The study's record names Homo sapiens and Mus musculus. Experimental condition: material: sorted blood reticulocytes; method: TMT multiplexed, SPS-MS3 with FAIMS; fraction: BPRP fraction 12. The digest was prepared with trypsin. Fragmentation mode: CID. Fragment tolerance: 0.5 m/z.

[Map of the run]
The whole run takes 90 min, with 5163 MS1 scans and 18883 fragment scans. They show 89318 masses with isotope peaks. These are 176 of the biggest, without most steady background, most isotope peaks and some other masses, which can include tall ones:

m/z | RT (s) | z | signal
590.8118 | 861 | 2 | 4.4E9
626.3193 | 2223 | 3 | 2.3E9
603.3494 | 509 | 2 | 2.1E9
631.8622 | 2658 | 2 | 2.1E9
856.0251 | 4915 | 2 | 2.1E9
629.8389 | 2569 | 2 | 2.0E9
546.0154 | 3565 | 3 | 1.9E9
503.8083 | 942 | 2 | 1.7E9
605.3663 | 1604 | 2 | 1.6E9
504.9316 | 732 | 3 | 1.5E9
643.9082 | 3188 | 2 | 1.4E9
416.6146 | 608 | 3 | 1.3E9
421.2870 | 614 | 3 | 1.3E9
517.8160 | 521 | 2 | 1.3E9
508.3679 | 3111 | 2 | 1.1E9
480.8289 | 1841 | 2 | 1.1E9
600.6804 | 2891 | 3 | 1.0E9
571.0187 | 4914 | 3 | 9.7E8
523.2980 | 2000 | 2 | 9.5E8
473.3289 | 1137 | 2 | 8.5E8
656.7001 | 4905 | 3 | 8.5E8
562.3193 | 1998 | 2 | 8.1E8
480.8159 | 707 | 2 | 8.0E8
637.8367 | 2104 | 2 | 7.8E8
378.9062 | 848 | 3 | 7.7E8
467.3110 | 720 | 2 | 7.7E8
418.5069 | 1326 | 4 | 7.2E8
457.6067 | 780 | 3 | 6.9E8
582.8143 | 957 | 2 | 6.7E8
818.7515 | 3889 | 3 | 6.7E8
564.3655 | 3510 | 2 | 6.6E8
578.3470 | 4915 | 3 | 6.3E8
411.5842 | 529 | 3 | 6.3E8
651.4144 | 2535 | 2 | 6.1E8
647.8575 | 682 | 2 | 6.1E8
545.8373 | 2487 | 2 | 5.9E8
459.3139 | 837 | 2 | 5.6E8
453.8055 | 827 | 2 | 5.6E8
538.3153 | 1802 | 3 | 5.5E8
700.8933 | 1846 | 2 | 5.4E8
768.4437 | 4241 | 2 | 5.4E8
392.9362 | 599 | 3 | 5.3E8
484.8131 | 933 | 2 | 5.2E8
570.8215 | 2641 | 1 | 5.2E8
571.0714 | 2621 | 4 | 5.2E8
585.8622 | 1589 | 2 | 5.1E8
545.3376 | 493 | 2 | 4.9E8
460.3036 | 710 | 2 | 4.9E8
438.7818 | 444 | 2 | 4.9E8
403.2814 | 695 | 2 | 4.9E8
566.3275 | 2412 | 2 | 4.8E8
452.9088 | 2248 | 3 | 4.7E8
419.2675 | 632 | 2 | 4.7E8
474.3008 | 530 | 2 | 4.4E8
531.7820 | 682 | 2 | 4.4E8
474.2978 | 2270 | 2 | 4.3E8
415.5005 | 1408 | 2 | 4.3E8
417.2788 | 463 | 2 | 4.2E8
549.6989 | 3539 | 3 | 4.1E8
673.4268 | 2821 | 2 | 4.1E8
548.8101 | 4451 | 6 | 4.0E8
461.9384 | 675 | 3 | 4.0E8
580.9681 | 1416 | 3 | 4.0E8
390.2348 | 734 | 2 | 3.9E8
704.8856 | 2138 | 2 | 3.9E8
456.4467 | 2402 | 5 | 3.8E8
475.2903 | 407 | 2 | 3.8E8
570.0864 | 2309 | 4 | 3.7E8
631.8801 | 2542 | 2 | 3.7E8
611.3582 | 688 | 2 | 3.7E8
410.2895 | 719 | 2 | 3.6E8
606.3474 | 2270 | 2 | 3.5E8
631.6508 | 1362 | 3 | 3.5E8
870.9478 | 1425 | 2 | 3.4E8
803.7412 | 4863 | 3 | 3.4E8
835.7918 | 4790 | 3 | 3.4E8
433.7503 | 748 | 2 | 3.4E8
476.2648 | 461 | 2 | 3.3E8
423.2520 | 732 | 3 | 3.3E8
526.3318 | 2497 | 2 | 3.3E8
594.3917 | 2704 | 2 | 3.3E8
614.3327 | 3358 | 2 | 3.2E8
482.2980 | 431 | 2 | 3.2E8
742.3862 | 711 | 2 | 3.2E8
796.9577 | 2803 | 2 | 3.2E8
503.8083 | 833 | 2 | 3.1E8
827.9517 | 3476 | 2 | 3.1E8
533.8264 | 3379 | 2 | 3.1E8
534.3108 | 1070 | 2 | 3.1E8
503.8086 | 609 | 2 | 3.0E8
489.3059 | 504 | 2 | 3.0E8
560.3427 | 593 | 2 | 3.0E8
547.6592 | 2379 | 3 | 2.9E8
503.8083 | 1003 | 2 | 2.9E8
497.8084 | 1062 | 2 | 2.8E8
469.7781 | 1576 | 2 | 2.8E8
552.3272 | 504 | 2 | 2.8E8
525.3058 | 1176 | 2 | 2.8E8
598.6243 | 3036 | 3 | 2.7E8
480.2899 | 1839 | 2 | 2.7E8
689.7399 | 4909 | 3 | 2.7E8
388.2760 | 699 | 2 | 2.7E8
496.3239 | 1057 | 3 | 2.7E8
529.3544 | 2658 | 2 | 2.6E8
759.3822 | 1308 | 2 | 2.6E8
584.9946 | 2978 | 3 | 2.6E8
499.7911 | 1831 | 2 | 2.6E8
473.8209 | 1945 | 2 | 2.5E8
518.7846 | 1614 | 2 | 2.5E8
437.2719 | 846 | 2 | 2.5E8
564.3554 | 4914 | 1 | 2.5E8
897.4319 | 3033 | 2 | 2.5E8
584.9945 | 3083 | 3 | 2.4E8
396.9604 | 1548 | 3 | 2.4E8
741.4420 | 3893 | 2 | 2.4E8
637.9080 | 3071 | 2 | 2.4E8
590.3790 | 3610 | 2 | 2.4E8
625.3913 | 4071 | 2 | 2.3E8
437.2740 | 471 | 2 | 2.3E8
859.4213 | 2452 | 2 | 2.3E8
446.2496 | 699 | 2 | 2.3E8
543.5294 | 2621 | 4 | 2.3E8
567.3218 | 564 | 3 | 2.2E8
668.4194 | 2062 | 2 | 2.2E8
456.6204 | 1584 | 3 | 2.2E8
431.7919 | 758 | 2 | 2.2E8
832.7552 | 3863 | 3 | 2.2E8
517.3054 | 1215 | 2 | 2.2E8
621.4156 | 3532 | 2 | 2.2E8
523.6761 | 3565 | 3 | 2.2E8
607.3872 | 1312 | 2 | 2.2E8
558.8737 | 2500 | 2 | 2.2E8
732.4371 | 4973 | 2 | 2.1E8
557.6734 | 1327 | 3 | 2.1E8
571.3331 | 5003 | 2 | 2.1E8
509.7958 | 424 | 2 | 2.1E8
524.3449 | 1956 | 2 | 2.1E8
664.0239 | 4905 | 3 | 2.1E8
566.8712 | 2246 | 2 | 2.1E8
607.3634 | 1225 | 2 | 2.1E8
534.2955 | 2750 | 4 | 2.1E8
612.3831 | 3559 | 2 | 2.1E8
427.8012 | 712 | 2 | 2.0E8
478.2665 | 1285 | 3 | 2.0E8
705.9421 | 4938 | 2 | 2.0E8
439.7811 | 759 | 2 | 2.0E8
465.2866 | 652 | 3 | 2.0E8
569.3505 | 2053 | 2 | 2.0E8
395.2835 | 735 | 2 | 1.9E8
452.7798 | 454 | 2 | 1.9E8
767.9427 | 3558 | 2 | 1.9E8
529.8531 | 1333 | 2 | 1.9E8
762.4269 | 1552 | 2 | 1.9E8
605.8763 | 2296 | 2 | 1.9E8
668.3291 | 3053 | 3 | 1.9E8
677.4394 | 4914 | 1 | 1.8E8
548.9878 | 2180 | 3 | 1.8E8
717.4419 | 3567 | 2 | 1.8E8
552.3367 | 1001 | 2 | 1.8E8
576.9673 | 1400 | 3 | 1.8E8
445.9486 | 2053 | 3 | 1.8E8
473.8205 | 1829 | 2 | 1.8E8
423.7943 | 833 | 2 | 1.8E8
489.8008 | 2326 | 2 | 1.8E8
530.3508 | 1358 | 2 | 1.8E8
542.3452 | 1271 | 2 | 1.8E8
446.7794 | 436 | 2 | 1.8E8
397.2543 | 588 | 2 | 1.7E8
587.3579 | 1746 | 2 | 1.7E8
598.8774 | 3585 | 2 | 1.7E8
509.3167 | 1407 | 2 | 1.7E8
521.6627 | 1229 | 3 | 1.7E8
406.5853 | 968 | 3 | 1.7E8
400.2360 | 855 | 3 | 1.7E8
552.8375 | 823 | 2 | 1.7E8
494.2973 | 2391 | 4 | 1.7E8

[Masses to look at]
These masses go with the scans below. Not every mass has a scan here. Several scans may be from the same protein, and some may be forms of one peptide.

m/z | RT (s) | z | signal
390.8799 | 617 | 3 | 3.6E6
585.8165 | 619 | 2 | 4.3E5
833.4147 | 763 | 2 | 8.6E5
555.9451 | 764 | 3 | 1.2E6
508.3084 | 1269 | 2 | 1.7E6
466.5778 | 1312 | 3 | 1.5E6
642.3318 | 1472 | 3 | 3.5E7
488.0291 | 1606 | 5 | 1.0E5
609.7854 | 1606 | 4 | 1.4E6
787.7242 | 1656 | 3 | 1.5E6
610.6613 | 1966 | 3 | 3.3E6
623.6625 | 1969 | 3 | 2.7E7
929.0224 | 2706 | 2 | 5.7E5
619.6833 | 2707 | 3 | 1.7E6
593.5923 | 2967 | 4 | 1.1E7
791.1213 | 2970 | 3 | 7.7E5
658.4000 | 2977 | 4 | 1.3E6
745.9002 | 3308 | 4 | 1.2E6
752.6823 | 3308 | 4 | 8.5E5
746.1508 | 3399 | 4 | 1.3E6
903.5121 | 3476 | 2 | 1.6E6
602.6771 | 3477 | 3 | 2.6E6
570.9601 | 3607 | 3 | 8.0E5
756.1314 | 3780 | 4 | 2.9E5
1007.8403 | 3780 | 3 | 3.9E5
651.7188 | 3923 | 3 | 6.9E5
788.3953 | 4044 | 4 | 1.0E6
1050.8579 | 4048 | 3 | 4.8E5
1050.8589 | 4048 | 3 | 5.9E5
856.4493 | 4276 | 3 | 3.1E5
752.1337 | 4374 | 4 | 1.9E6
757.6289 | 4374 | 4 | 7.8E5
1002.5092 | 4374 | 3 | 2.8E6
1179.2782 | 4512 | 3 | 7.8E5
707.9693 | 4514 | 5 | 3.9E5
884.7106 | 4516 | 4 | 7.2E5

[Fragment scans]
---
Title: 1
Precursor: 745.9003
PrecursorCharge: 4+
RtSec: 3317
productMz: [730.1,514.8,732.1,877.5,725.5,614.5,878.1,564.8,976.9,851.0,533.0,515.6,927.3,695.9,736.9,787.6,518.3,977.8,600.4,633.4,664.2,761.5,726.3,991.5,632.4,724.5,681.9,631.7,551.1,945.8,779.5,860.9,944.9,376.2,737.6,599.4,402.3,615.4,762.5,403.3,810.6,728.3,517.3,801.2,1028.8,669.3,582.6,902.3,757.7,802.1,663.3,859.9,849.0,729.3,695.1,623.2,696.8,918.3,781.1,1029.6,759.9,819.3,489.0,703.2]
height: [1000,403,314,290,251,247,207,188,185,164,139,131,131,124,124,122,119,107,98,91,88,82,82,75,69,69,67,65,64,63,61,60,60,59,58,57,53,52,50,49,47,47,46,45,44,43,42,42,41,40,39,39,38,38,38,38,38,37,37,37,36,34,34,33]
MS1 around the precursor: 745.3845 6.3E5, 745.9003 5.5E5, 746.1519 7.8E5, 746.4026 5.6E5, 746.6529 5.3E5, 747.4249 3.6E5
Rank 1: [+229.1629]-GIPMESM[+15.9949]HVYQTVPHPGIQGSLK[+229.1629] [55%]; or [+229.1629]-GIPM[+15.9949]ESMHVYQTVPHPGIQGSLK[+229.1629] [45%]
Localization is not certain.
From: Uroporphyrinogen-III synthase (Uros, P51163)
Assigned peaks, assuming the first:
376.2,y1
514.8,y8++
564.8,b8++
600.4,a4
614.5,b9++
633.4,y4
664.2,y16+++
695.9,b10++
732.1,y12++
759.9,b11++
761.5,y5
762.5,y5 isotope
851.0,b13-H2O++
877.5,y14++
927.3,y15++
976.9,b15++
991.5,b7
1028.8,y8

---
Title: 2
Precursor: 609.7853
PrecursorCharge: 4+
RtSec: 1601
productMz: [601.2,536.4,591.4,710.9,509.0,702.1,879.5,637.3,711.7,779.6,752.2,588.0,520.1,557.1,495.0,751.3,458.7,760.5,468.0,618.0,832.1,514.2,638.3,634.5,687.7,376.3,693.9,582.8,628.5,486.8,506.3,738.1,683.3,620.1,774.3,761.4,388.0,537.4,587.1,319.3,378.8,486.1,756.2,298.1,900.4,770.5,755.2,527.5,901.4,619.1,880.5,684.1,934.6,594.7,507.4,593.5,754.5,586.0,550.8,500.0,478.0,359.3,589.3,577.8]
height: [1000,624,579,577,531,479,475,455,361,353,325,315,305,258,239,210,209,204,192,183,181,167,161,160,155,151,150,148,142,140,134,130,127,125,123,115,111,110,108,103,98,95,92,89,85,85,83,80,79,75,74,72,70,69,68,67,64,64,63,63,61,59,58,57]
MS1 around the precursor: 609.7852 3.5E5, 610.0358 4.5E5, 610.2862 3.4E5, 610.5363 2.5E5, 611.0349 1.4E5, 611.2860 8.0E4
Rank 1: [+229.1629]-EFMNQHWYHC[+57.0215]HTC[+57.0215]K[+229.1629] [99%]
From: E3 ubiquitin-protein ligase UBR4 (Ubr4, A2AN08)
Assigned peaks:
319.3,y3++ or b3++
376.3,y1
388.0,y4++
506.3,b2
509.0,b6++
520.1,y9+++
536.4,y2
537.4,y2 isotope
618.0,y7++
634.5,b12+++
637.3,y3 or b3
683.3,b8++
710.9,y8++
751.3,b4
752.2,b9++
774.3,y4
779.6,y9++
832.1,b10++
879.5,b5
880.5,b5 isotope
900.4,y11++ or b11++
934.6,y5

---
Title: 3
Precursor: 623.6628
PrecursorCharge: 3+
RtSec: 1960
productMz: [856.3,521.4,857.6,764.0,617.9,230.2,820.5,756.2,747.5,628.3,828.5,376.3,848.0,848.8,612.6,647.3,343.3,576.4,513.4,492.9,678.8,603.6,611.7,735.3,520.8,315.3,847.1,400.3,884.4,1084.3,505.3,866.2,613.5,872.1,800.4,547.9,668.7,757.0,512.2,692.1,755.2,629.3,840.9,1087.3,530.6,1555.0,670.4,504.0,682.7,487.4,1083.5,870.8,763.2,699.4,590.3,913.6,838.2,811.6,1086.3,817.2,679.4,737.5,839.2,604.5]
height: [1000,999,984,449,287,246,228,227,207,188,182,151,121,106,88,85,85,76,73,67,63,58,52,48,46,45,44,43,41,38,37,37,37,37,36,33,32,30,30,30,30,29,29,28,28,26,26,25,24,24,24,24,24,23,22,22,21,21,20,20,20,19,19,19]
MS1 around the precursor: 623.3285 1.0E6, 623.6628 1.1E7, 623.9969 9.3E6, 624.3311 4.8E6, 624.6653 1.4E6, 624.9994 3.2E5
Rank 1: unassigned

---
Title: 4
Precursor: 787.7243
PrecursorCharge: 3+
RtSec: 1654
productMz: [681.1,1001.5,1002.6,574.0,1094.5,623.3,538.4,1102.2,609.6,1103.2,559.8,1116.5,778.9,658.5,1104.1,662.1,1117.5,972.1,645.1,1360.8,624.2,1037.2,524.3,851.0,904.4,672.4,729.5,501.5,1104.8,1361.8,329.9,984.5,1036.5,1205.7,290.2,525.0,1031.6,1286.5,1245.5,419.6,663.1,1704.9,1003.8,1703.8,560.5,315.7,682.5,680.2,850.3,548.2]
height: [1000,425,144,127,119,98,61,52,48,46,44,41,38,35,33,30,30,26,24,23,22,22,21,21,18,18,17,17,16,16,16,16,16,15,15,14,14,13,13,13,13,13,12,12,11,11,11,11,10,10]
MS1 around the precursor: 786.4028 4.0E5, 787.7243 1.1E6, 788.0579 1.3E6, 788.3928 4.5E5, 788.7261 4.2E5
Rank 1: [+229.1629]-AK[+229.1629]PC[+57.0215]C[+57.0215]AVDPIENEEDR [99%]
From: E3 ubiquitin-protein ligase UBR4 (Ubr4, A2AN08)
Assigned peaks:
290.2,y2
538.4,b5++
548.2,y4
574.0,b6++
623.3,b7++
658.5,b2
681.1,b8++
904.4,y7
972.1,b13++
1001.5,y8
1002.6,y8 isotope
1094.5,b15++
1116.5,y9
1117.5,y9 isotope
1360.8,b8
1361.8,b8 isotope
1703.8,y14
1704.9,y14 isotope

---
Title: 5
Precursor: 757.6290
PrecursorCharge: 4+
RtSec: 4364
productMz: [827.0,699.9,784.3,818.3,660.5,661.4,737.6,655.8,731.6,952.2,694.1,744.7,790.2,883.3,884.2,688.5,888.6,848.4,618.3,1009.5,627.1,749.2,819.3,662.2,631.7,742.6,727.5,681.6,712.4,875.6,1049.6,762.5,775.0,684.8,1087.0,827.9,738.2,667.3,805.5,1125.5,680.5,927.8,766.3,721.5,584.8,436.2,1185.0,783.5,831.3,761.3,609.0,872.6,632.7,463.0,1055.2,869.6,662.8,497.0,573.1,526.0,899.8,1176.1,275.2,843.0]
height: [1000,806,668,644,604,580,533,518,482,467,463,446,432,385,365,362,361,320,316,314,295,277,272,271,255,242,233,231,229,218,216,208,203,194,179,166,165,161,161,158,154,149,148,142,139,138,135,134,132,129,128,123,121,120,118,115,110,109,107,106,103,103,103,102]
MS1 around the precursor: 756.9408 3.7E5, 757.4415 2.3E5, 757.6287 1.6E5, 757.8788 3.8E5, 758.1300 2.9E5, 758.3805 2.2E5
Rank 1: no confident match

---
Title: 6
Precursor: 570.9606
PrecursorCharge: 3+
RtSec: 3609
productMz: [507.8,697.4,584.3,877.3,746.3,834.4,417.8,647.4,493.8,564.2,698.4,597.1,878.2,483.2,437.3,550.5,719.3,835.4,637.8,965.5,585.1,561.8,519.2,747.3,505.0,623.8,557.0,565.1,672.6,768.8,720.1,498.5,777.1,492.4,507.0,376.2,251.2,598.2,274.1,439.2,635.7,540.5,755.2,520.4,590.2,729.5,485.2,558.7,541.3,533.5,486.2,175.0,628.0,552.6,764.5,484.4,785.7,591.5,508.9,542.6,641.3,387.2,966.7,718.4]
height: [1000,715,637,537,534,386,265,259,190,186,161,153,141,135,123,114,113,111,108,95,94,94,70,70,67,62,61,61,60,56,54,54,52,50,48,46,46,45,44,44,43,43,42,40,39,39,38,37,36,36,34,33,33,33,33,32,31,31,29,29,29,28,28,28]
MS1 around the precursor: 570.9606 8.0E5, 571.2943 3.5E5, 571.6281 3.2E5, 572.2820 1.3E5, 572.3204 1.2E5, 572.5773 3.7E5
Rank 1: [+229.1629]-C[+57.0215]EAGVMHLFYVR [99%]
From: Sphingosine kinase 1 (Sphk1, Q8CI15)
Assigned peaks:
175.0,y1
274.1,y2
417.8,y6++
437.3,y3
439.2,b6++
483.2,y7++
507.8,b7++
519.2,b2
561.8,y9++
564.2,b8++
584.3,y4
585.1,y4 isotope
590.2,b3
597.1,y10++
637.8,b9++
647.4,b4
697.4,y5
698.4,y5 isotope
719.3,b10++
746.3,b5
747.3,b5 isotope
768.8,b11++
834.4,y6
835.4,y6 isotope
877.3,b6
878.2,b6 isotope
965.5,y7
966.7,y7 isotope

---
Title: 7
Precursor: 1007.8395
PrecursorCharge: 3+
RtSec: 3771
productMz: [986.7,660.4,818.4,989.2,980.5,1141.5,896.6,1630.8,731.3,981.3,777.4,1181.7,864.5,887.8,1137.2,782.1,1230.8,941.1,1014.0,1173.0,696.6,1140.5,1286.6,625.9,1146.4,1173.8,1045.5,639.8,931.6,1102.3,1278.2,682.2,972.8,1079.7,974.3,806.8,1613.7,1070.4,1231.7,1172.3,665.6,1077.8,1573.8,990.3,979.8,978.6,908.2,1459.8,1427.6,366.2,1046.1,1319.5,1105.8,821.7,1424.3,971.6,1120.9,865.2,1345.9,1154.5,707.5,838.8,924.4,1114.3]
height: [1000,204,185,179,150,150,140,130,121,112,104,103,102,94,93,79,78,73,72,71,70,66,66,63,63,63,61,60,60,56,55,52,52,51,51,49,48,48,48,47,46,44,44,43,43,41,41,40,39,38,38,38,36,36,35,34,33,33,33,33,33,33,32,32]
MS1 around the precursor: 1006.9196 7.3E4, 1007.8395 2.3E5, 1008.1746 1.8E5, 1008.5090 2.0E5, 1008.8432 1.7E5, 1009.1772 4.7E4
Rank 1: [+229.1629]-TM[+15.9949]SIVSYNHLGNNDGQNLSAPLQFR [99%]
From: Inositol-3-phosphate synthase 1 (Isyna1, Q9JHU9)
Assigned peaks:
366.2,y6++
639.8,b9++
660.4,y5
731.3,y6
777.4,b5
818.4,y7
838.8,b13++
864.5,b6
887.8,b14-NH3++ or b14-H2O++
896.6,b14++
931.6,y8
941.1,y17++
989.2,b16++ or y18-H2O++
1045.5,y9
1046.1,b17++
1079.7,y19++
1137.2,b19-H2O++
1141.5,b8
1181.7,b20++
1286.6,b22++
1424.3,b24++
1459.8,y13
1573.8,y14
1613.7,y15-NH3
1630.8,y15

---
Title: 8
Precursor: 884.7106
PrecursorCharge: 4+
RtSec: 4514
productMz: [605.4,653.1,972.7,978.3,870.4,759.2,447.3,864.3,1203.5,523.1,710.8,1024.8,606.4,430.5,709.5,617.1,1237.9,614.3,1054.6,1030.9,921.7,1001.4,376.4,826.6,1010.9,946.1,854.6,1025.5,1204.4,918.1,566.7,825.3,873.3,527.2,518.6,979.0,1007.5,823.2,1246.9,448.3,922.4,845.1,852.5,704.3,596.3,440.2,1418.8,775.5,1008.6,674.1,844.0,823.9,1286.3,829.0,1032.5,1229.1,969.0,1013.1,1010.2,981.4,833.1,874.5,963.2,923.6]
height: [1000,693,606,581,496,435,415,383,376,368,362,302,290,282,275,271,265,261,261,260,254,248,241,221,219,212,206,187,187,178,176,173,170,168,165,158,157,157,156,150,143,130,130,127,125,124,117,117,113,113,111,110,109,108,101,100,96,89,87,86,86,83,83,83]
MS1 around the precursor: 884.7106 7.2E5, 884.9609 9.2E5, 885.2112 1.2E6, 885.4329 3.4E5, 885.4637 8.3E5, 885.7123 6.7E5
Rank 1: [+229.1629]-TVPSPPISPQALVEGENDEQSSPDQVSAAK[+229.1629] [99%]
From: E3 ubiquitin-protein ligase UBR4 (Ubr4, A2AN08)
Assigned peaks:
376.4,y1
447.3,y2
448.3,y2 isotope
518.6,y3
523.1,y8++
527.2,b3
596.3,b4-H2O
605.4,y4
606.4,y4 isotope
614.3,b4
653.1,b11++
674.1,y11++
704.3,y5
759.2,b13++
921.7,b7
946.1,y16++
1010.9,y17++
1203.5,b21++
1237.9,b22-H2O++
1246.9,b22++
1286.3,b23-H2O++

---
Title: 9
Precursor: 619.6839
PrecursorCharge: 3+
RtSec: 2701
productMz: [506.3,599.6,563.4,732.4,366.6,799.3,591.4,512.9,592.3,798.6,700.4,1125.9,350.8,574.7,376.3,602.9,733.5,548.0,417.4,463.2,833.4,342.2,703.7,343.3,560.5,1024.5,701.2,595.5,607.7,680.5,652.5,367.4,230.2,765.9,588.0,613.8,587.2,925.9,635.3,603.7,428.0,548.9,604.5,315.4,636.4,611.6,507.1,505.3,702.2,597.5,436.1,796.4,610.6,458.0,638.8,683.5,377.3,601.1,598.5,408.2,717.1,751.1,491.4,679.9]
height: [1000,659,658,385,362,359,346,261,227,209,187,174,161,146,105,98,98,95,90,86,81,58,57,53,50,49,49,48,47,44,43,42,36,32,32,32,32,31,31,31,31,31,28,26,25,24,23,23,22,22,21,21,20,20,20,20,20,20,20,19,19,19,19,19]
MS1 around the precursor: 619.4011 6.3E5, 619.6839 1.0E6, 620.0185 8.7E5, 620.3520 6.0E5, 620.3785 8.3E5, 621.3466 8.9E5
Rank 1: [+229.1629]-IIEPNEVTPSGDK[+229.1629] [99%]
From: Xaa-Pro aminopeptidase 1 (Xpnpep1, Q3UE92)
Assigned peaks:
366.6,y5++
376.3,y1
377.3,y1 isotope
417.4,y6++
463.2,b6++
512.9,b7++
563.4,b8++
602.9,b9-H2O++
635.3,y4
732.4,y5
733.5,y5 isotope
796.4,b5
833.4,y6
1024.5,b7

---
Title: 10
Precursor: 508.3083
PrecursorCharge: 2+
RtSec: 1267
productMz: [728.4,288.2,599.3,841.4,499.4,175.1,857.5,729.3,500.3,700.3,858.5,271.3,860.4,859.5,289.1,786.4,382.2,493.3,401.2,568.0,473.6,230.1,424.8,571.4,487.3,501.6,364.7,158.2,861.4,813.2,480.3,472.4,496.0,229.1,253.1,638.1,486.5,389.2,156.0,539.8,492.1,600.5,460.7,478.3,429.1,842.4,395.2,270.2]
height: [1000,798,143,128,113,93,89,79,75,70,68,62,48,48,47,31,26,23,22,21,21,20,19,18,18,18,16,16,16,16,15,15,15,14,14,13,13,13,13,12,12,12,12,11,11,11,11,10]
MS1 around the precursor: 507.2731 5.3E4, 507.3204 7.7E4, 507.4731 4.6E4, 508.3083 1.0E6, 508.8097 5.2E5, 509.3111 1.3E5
Rank 1: [+229.1629]-GNVVELR [99%]
From: Ras GTPase-activating protein-binding protein 1 (G3bp1, P97855) (or a close relative)
Assigned peaks:
175.1,y1
271.3,y2-NH3
288.2,y2
401.2,b2
499.4,prec-H2O++
500.3,b3
599.3,b4
600.5,b4 isotope
700.3,a5
728.4,b5
841.4,b6
842.4,b6 isotope

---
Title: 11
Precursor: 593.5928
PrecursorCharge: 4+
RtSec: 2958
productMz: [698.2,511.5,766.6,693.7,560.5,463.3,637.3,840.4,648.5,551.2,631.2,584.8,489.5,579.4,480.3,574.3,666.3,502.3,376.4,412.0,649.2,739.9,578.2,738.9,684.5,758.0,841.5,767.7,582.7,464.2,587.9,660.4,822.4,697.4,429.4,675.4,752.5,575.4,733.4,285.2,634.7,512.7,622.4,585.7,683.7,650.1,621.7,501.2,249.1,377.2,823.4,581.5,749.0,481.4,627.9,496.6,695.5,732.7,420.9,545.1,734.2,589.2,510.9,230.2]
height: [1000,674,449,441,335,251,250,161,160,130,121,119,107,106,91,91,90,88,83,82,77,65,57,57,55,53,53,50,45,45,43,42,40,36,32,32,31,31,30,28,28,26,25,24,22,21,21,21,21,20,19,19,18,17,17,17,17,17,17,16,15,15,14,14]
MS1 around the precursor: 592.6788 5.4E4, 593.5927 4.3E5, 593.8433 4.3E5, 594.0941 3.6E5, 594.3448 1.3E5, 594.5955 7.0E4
Rank 1: [+229.1629]-SIAVTRPNNLVHFTESK[+229.1629] [99%]
From: E3 ubiquitin-protein ligase UBR4 (Ubr4, A2AN08)
Assigned peaks:
376.4,y1
377.2,y1 isotope
463.3,y2
464.2,y2 isotope
489.5,y6++
511.5,b12+++
560.5,b13+++
574.3,y3-H2O
637.3,b15+++
648.5,b10++
666.3,b16+++
675.4,y4-H2O
693.7,y4
698.2,b11++
766.6,b12++
840.4,y5
841.5,y5 isotope

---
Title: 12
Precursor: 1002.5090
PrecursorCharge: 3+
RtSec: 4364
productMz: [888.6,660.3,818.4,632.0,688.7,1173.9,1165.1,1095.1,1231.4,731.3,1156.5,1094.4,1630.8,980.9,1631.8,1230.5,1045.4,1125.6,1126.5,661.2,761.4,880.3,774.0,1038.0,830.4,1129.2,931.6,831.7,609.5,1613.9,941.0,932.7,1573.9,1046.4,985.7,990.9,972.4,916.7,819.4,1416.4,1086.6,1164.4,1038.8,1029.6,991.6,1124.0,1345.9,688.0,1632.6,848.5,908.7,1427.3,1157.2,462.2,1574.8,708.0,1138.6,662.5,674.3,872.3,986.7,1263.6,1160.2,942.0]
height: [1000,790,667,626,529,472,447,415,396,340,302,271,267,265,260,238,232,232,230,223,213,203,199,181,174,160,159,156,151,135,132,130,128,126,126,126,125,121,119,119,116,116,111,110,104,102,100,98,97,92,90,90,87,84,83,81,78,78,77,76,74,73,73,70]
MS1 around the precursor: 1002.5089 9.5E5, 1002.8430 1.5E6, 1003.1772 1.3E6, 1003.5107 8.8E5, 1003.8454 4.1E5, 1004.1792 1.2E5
Compared with scan 7, this peptide measures about 15.99 Da lighter. The peaks in common include that scan's y5, y6, y7, y8, y9, y15 and y17++. Shifted by that mass, divided by the ion's charge: scan 7's b5 to 761.4, b6 to 848.5, b8 to 1125.6, b9++ to 632.0, b14++ to 888.6.
Rank 1: [+229.1629]-TMSIVSYNHLGNNDGQNLSAPLQFR [99%]
From: Inositol-3-phosphate synthase 1 (Isyna1, Q9JHU9)
Assigned peaks:
462.2,b2
632.0,b9++
660.3,y5
661.2,y5 isotope
662.5,b4
688.7,b10++
731.3,y6
761.4,b5
774.0,b12++
818.4,y7
819.4,y7 isotope
830.4,b6-H2O
848.5,b6
872.3,y16++
888.6,b14++
931.6,y8
941.0,y17++
980.9,b16++
1038.0,b17++
1045.4,y9
1046.4,y9 isotope
1094.4,b18++
1125.6,b8
1129.2,b19-H2O++
1156.5,y10-NH3
1173.9,b20++
1230.5,y11
1263.6,y23-H2O++
1416.4,b24++
1630.8,y15
1631.8,y15 isotope

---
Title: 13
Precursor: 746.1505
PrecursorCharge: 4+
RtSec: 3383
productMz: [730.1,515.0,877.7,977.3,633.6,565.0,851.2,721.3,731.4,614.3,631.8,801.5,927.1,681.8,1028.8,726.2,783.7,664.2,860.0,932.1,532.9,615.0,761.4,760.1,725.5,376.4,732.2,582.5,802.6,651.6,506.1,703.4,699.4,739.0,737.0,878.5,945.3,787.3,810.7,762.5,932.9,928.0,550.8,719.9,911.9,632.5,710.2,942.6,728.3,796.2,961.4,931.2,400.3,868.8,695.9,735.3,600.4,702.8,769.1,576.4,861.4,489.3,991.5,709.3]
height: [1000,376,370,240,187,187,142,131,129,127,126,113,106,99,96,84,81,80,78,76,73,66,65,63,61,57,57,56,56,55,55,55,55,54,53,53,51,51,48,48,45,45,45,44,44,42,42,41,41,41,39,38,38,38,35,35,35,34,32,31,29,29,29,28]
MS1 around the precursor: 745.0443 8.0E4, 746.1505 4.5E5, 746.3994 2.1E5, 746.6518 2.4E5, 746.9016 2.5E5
Rank 1: [+229.1629]-GIPMESM[+15.9949]HVYQTVPHPGIQGSLK[+229.1629] with an M+1 precursor [65%]; or [+229.1629]-GIPM[+15.9949]ESMHVYQTVPHPGIQGSLK[+229.1629] with an M+1 precursor [30%]
Localization is not certain.
From: Uroporphyrinogen-III synthase (Uros, P51163)
Assigned peaks, assuming the first:
376.4,y1
400.3,b2
515.0,y8++
565.0,b8++
576.4,y3
633.6,y4
664.2,y16+++
681.8,y11++
783.7,b19+++
796.2,y13++
801.5,b12-H2O++
851.2,b13-H2O++
877.7,y14++
927.1,y15++
977.3,b15++
991.5,b7
1028.8,y8

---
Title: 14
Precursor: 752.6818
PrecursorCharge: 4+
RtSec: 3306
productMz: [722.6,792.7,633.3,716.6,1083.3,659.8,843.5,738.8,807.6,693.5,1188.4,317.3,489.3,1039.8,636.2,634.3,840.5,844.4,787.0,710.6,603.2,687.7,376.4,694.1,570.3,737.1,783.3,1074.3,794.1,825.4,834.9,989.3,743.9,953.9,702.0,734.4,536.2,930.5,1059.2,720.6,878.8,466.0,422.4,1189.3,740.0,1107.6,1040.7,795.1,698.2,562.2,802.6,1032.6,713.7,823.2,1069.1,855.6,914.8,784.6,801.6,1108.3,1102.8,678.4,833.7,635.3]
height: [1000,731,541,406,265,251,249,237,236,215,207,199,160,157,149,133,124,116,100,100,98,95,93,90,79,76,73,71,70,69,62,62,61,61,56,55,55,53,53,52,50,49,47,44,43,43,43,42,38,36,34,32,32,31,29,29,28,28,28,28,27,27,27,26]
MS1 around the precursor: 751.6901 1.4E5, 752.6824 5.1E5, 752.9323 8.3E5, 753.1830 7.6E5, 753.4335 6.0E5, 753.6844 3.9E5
Rank 1: [+229.1629]-MERPGPGIK[+229.1629]PGEVVATSPLPC[+57.0215]K[+229.1629] [99%]
From: Inositol-3-phosphate synthase 1 (Isyna1, Q9JHU9)
Assigned peaks:
317.3,y3++
376.4,y1
536.2,y2
603.2,b13+++
633.3,y3
634.3,y3 isotope
636.2,b14+++
659.8,b15+++
693.5,b16+++
716.6,b17-H2O+++
722.6,b17+++
743.9,y12++
792.7,y13++ or b19+++
825.4,y5-H2O
840.5,y20+++
843.5,y5
844.4,y5 isotope
930.5,y6
1039.8,b16++
1083.3,b17++
1102.8,y8
1188.4,b19++

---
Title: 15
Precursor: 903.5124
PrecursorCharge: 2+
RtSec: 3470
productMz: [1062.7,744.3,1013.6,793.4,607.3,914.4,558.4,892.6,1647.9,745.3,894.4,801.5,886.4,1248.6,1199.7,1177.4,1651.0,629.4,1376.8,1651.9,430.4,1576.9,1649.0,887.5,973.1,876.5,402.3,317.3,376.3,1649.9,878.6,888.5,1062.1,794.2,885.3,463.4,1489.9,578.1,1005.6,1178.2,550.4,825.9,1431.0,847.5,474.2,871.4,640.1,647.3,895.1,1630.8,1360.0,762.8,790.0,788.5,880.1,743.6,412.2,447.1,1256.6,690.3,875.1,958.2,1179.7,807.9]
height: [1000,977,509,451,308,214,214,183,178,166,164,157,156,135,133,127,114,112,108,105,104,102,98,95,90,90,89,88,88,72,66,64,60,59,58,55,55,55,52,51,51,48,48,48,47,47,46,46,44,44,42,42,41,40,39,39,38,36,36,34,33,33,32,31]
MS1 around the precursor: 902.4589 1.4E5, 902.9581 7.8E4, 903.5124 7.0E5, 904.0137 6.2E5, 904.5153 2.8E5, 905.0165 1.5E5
Rank 1: [+229.1629]-SIQADGLVWGSSK[+229.1629] [99%]
From: Elongation factor 1-beta (Eef1b, O70251) (or a close relative)
Assigned peaks:
317.3,b1
376.3,y1
402.3,a2
412.2,b2-H2O
430.4,b2
463.4,y2
550.4,y3
558.4,b3
607.3,y4
629.4,b4
744.3,b5
745.3,b5 isotope
793.4,y5
801.5,b6
892.6,y6
894.4,prec-H2O++
914.4,b7
1005.6,y7
1013.6,b8
1062.7,y8
1177.4,y9
1199.7,b9
1248.6,y10
1256.6,b10
1376.8,y11
1489.9,y12

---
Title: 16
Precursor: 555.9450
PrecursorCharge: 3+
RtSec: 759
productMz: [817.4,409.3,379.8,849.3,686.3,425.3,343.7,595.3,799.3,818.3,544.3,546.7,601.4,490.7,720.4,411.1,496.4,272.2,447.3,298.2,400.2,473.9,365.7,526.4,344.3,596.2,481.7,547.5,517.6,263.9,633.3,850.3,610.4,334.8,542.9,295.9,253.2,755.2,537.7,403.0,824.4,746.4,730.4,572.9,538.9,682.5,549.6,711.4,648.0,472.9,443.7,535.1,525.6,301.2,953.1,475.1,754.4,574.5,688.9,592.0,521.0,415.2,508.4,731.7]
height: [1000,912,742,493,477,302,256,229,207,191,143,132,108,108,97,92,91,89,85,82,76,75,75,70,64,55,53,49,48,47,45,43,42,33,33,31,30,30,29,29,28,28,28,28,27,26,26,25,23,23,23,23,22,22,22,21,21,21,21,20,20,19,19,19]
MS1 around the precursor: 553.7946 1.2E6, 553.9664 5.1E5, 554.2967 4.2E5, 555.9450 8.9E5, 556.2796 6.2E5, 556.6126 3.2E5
Rank 1: [+229.1629]-APQC[+57.0215]YPSSVNSAR [99%]
From: CCR4-NOT transcription complex subunit 10 (Cnot10, Q8BH15)
Assigned peaks:
301.2,b1
343.7,b4++
409.3,y8++
425.3,b5++
447.3,y4
490.7,y9++
526.4,b3
601.4,b9-H2O++
610.4,b9++
633.3,y6
686.3,b4
720.4,y7
746.4,b12++
817.4,y8
818.3,y8 isotope
849.3,b5
850.3,b5 isotope

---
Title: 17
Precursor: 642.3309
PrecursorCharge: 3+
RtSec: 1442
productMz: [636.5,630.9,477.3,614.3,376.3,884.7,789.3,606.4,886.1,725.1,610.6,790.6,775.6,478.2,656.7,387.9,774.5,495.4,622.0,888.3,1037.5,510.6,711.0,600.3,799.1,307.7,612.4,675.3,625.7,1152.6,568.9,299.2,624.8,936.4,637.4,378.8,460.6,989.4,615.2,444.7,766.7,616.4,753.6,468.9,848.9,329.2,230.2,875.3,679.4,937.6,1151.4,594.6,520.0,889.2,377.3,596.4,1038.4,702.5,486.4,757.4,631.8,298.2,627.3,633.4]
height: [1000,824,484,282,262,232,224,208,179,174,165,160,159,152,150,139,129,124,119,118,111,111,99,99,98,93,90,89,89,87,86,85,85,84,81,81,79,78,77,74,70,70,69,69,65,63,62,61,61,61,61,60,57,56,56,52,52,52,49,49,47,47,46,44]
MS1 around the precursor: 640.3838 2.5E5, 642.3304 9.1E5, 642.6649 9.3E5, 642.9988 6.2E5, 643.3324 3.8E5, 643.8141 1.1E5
Rank 1: [+229.1629]-VMSQNFTNC[+57.0215]HTK[+229.1629] [99%]
From: Ras GTPase-activating protein-binding protein 1 (G3bp1, P97855)
Assigned peaks:
307.7,y3++
329.2,b1
376.3,y1
377.3,y1 isotope
387.9,y4++
444.7,y5++
477.3,y2
478.2,y2 isotope
495.4,y6++
568.9,y7++
596.4,y3-H2O
614.3,y3
615.2,y3 isotope
625.7,y8++
636.5,prec-H2O+++
656.7,b9++
675.3,b4
757.4,y4-NH3
774.5,y4
775.6,b11++
789.3,b5
799.1,y11++
888.3,y5
889.2,y5 isotope
936.4,b6
937.6,b6 isotope
989.4,y6
1037.5,b7
1038.4,b7 isotope
1151.4,b8

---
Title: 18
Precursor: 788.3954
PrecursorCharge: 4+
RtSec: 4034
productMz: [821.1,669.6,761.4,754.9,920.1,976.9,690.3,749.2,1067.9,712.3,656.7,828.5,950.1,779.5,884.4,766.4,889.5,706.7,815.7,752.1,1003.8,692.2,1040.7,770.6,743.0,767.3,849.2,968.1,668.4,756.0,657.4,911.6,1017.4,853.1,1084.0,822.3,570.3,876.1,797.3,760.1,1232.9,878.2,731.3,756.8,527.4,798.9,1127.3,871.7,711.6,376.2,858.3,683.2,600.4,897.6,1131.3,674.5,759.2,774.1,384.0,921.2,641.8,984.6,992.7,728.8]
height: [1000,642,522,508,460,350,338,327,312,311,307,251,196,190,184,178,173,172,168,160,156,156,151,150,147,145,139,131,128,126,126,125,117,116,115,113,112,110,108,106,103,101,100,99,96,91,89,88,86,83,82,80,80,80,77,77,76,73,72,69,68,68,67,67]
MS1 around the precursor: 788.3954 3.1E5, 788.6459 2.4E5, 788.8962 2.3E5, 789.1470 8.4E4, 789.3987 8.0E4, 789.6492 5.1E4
Rank 1: [+229.1629]-ILNVPMSSQLAANHWNQQQAEQEER [99%]
From: Regulator of nonsense transcripts 2 (Upf2, A2AT37)
Assigned peaks:
384.0,b5++
570.3,b3
669.6,b4
690.3,y5
761.4,y6
766.4,b5
849.2,y13++
884.4,y14++
889.5,y7
897.6,b6
920.1,y15++
976.9,y16++
984.6,b7
1003.8,b16++
1017.4,y8
1040.7,y17++
1067.9,b17++
1084.0,y18++

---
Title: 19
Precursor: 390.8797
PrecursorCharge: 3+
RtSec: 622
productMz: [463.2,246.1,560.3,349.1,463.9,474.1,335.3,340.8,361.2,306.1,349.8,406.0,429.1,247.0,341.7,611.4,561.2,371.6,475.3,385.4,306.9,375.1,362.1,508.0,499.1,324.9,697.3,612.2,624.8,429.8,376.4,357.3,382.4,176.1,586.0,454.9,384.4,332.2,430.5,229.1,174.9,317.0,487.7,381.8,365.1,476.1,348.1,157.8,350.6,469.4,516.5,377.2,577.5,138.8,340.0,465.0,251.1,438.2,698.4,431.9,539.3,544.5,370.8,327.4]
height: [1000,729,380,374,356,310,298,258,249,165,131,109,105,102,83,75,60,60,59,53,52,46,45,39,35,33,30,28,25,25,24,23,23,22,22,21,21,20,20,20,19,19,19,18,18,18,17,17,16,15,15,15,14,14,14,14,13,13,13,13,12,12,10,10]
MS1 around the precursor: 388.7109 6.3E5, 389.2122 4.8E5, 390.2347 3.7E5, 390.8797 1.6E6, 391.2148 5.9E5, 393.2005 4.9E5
Rank 1: [+229.1629]-QAMHLDAR [99%]
From: Regulator of nonsense transcripts 2 (Upf2, A2AT37)
Assigned peaks:
246.1,y2
306.1,y5++
349.1,b4++
361.2,y3
362.1,y3 isotope
371.6,y6++
406.0,b5++
429.1,b2
463.2,b6++
474.1,y4
475.3,y4 isotope
560.3,b3
561.2,b3 isotope
611.4,y5
612.2,y5 isotope
697.3,b4
698.4,b4 isotope

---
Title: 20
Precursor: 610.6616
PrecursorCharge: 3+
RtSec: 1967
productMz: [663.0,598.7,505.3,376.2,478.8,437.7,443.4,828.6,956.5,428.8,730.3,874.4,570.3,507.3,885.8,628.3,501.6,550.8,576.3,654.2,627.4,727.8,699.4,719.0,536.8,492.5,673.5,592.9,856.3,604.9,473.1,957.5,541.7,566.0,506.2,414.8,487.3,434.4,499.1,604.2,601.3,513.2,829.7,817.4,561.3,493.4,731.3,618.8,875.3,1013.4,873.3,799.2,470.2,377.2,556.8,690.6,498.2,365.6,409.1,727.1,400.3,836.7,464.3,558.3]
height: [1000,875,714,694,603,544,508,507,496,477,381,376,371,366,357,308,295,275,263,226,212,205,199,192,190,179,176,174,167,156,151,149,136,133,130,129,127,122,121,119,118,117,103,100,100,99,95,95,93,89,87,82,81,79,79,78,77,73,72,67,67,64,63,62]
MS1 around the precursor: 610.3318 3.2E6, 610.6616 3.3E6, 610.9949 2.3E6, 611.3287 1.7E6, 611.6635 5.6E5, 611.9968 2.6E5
Rank 1: [+229.1629]-IGLDAEGAGSGN[-17.0265]AEK[+229.1629] [75%]
From: Uroporphyrinogen-III synthase (Uros, P51163), if the peptide is right
Assigned peaks:
365.6,y5++
376.2,y1
377.2,y1 isotope
400.3,b2
409.1,y6++
434.4,b7-H2O++
437.7,y7++
443.4,b7++
464.3,y8-H2O++
478.8,b8++
487.3,y2-H2O
498.2,b9-H2O++
505.3,y2
506.2,y2 isotope
507.3,b9++
541.7,b10-H2O++
550.8,b10++
558.3,y3-H2O
570.3,b11-H2O++
576.3,y3
604.9,prec-H2O+++
618.8,b12-H2O++
628.3,b4
699.4,b5
719.0,b14-H2O++
727.8,b14++
730.3,y5
731.3,y5 isotope
817.4,y6
874.4,y7
875.3,y7 isotope
956.5,b8
957.5,b8 isotope

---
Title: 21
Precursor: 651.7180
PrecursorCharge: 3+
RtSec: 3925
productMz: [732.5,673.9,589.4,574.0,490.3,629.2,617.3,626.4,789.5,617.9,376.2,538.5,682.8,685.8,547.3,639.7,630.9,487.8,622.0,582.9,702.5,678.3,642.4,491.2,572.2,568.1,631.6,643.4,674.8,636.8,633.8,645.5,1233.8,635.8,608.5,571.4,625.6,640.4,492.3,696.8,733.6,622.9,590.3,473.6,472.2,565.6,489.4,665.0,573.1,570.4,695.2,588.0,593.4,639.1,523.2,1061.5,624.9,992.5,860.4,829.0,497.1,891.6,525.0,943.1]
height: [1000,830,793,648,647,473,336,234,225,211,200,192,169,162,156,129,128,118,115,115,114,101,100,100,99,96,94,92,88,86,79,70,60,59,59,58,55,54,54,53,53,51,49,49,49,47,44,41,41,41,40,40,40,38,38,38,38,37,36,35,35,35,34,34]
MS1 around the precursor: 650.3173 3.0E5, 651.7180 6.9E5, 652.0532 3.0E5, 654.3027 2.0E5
Rank 1: [+229.1629]-SVYVVGSATASLVNK[+229.1629] [99%]
From: Uroporphyrinogen-III synthase (Uros, P51163)
Assigned peaks:
376.2,y1
487.8,b8-H2O++
490.3,y2
491.2,y2 isotope
538.5,b9-H2O++
547.3,b9++
571.4,y3-H2O
574.0,b10-H2O++
582.9,b10++
589.4,y3
590.3,y3 isotope
617.3,b11-H2O++
626.4,b11++
673.9,b12-H2O++
678.3,b4
682.8,b12++
702.5,y4
732.5,b13++
789.5,y5
992.5,b8

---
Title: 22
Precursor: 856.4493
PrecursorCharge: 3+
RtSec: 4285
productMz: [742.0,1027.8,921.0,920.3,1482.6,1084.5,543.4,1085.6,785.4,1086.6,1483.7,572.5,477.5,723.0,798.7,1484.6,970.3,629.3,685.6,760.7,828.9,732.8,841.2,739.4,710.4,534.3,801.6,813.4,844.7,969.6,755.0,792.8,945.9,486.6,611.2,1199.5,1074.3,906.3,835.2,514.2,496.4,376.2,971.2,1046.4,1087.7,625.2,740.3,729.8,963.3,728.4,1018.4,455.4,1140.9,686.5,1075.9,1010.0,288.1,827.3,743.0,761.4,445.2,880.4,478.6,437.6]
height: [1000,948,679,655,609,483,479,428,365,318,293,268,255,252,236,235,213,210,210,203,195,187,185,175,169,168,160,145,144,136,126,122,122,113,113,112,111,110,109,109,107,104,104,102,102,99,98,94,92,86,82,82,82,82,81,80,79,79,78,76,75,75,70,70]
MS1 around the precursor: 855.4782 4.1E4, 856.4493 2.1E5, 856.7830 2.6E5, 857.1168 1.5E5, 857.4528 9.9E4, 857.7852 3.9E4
Rank 1: SSILLDVK[+229.1629]PWDDETDM[+15.9949]TK[+229.1629] [99%]
From: Elongation factor 1-beta (Eef1b, O70251)
Assigned peaks:
288.1,b3
376.2,y1
496.4,b5-H2O
514.2,b5
543.4,b8++
629.3,b6
710.4,b7-H2O
723.0,y14+++
728.4,b7
739.4,y4
740.3,y4 isotope
742.0,y10++
760.7,y15+++
798.7,y16+++
827.3,y17+++
920.3,y11++
970.3,y12++
1027.8,y13++
1046.4,b16++
1084.5,y7
1140.9,y15++
1199.5,y8
1482.6,y10
1483.7,y10 isotope

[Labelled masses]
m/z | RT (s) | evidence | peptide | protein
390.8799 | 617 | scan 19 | [+229.1629]-QAMHLDAR | Upf2
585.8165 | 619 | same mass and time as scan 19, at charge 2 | [+229.1629]-QAMHLDAR | Upf2
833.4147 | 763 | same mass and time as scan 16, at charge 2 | [+229.1629]-APQC[+57.0215]YPSSVNSAR | Cnot10
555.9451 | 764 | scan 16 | [+229.1629]-APQC[+57.0215]YPSSVNSAR | Cnot10
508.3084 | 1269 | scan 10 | [+229.1629]-GNVVELR | G3bp1 (or a close relative)
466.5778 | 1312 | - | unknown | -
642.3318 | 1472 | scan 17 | [+229.1629]-VMSQNFTNC[+57.0215]HTK[+229.1629] | G3bp1
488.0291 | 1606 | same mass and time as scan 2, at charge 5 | [+229.1629]-EFMNQHWYHC[+57.0215]HTC[+57.0215]K[+229.1629] | Ubr4
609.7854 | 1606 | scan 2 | [+229.1629]-EFMNQHWYHC[+57.0215]HTC[+57.0215]K[+229.1629] | Ubr4
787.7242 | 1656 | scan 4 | [+229.1629]-AK[+229.1629]PC[+57.0215]C[+57.0215]AVDPIENEEDR | Ubr4
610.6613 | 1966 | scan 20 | [+229.1629]-IGLDAEGAGSGN[-17.0265]AEK[+229.1629] (uncertain) | Uros, if the peptide is right
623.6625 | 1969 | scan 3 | unknown | -
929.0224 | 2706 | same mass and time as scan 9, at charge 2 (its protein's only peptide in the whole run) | [+229.1629]-IIEPNEVTPSGDK[+229.1629] | Xpnpep1 (rests on one peptide)
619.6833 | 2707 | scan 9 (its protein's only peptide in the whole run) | [+229.1629]-IIEPNEVTPSGDK[+229.1629] | Xpnpep1 (rests on one peptide)
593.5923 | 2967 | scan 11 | [+229.1629]-SIAVTRPNNLVHFTESK[+229.1629] | Ubr4
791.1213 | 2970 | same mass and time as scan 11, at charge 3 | [+229.1629]-SIAVTRPNNLVHFTESK[+229.1629] | Ubr4
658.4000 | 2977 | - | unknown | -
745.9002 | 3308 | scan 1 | [+229.1629]-GIPMESM[+15.9949]HVYQTVPHPGIQGSLK[+229.1629] (site uncertain) | Uros
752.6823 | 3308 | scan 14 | [+229.1629]-MERPGPGIK[+229.1629]PGEVVATSPLPC[+57.0215]K[+229.1629] | Isyna1
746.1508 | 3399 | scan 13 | [+229.1629]-GIPMESM[+15.9949]HVYQTVPHPGIQGSLK[+229.1629] with an M+1 precursor (site uncertain) | Uros
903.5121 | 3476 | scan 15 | [+229.1629]-SIQADGLVWGSSK[+229.1629] | Eef1b (or a close relative)
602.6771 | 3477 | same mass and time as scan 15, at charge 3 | [+229.1629]-SIQADGLVWGSSK[+229.1629] | Eef1b (or a close relative)
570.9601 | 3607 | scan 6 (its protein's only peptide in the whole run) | [+229.1629]-C[+57.0215]EAGVMHLFYVR | Sphk1 (rests on one peptide)
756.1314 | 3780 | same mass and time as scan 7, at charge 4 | [+229.1629]-TM[+15.9949]SIVSYNHLGNNDGQNLSAPLQFR | Isyna1
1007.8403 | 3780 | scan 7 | [+229.1629]-TM[+15.9949]SIVSYNHLGNNDGQNLSAPLQFR | Isyna1
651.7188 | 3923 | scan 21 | [+229.1629]-SVYVVGSATASLVNK[+229.1629] | Uros
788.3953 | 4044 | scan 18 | [+229.1629]-ILNVPMSSQLAANHWNQQQAEQEER | Upf2
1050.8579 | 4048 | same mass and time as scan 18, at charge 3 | [+229.1629]-ILNVPMSSQLAANHWNQQQAEQEER | Upf2
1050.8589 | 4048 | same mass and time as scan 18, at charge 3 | [+229.1629]-ILNVPMSSQLAANHWNQQQAEQEER | Upf2
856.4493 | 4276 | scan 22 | SSILLDVK[+229.1629]PWDDETDM[+15.9949]TK[+229.1629] | Eef1b
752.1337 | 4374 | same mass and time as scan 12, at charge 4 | [+229.1629]-TMSIVSYNHLGNNDGQNLSAPLQFR | Isyna1
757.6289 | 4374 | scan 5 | unknown | -
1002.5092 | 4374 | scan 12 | [+229.1629]-TMSIVSYNHLGNNDGQNLSAPLQFR | Isyna1
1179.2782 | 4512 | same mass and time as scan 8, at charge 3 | [+229.1629]-TVPSPPISPQALVEGENDEQSSPDQVSAAK[+229.1629] | Ubr4
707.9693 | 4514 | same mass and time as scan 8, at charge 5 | [+229.1629]-TVPSPPISPQALVEGENDEQSSPDQVSAAK[+229.1629] | Ubr4
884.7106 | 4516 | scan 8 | [+229.1629]-TVPSPPISPQALVEGENDEQSSPDQVSAAK[+229.1629] | Ubr4

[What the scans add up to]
- Scans 1, 13 and 21: 2 peptides of Uroporphyrinogen-III synthase (Uros, P51163). These scans cover residues 95-109 and 159-181 of its 265 residues. Scan 20 may belong here too.
- Scans 2, 4, 8 and 11: 4 peptides of E3 ubiquitin-protein ligase UBR4 (Ubr4, A2AN08). These scans cover residues 205-234, 1669-1682, 2577-2593 and 3714-3729 of its 5180 residues.
- Scans 7, 12 and 14: 2 peptides of Inositol-3-phosphate synthase 1 (Isyna1, Q9JHU9). These scans cover residues 326-350 and 508-529 of its 557 residues.
- Scans 10 and 17: 2 peptides of Ras GTPase-activating protein-binding protein 1 (G3bp1, P97855). These scans cover residues 65-76 and 362-368 of its 465 residues. 1 of the peptides could also come from a close relative.
- Scans 15 and 22: 2 peptides of Elongation factor 1-beta (Eef1b, O70251). These scans cover residues 140-157 and 164-176 of its 225 residues. 1 of the peptides could also come from a close relative.
- Scans 18 and 19: 2 peptides of Regulator of nonsense transcripts 2 (Upf2, A2AT37). These scans cover residues 734-741 and 1182-1206 of its 1269 residues.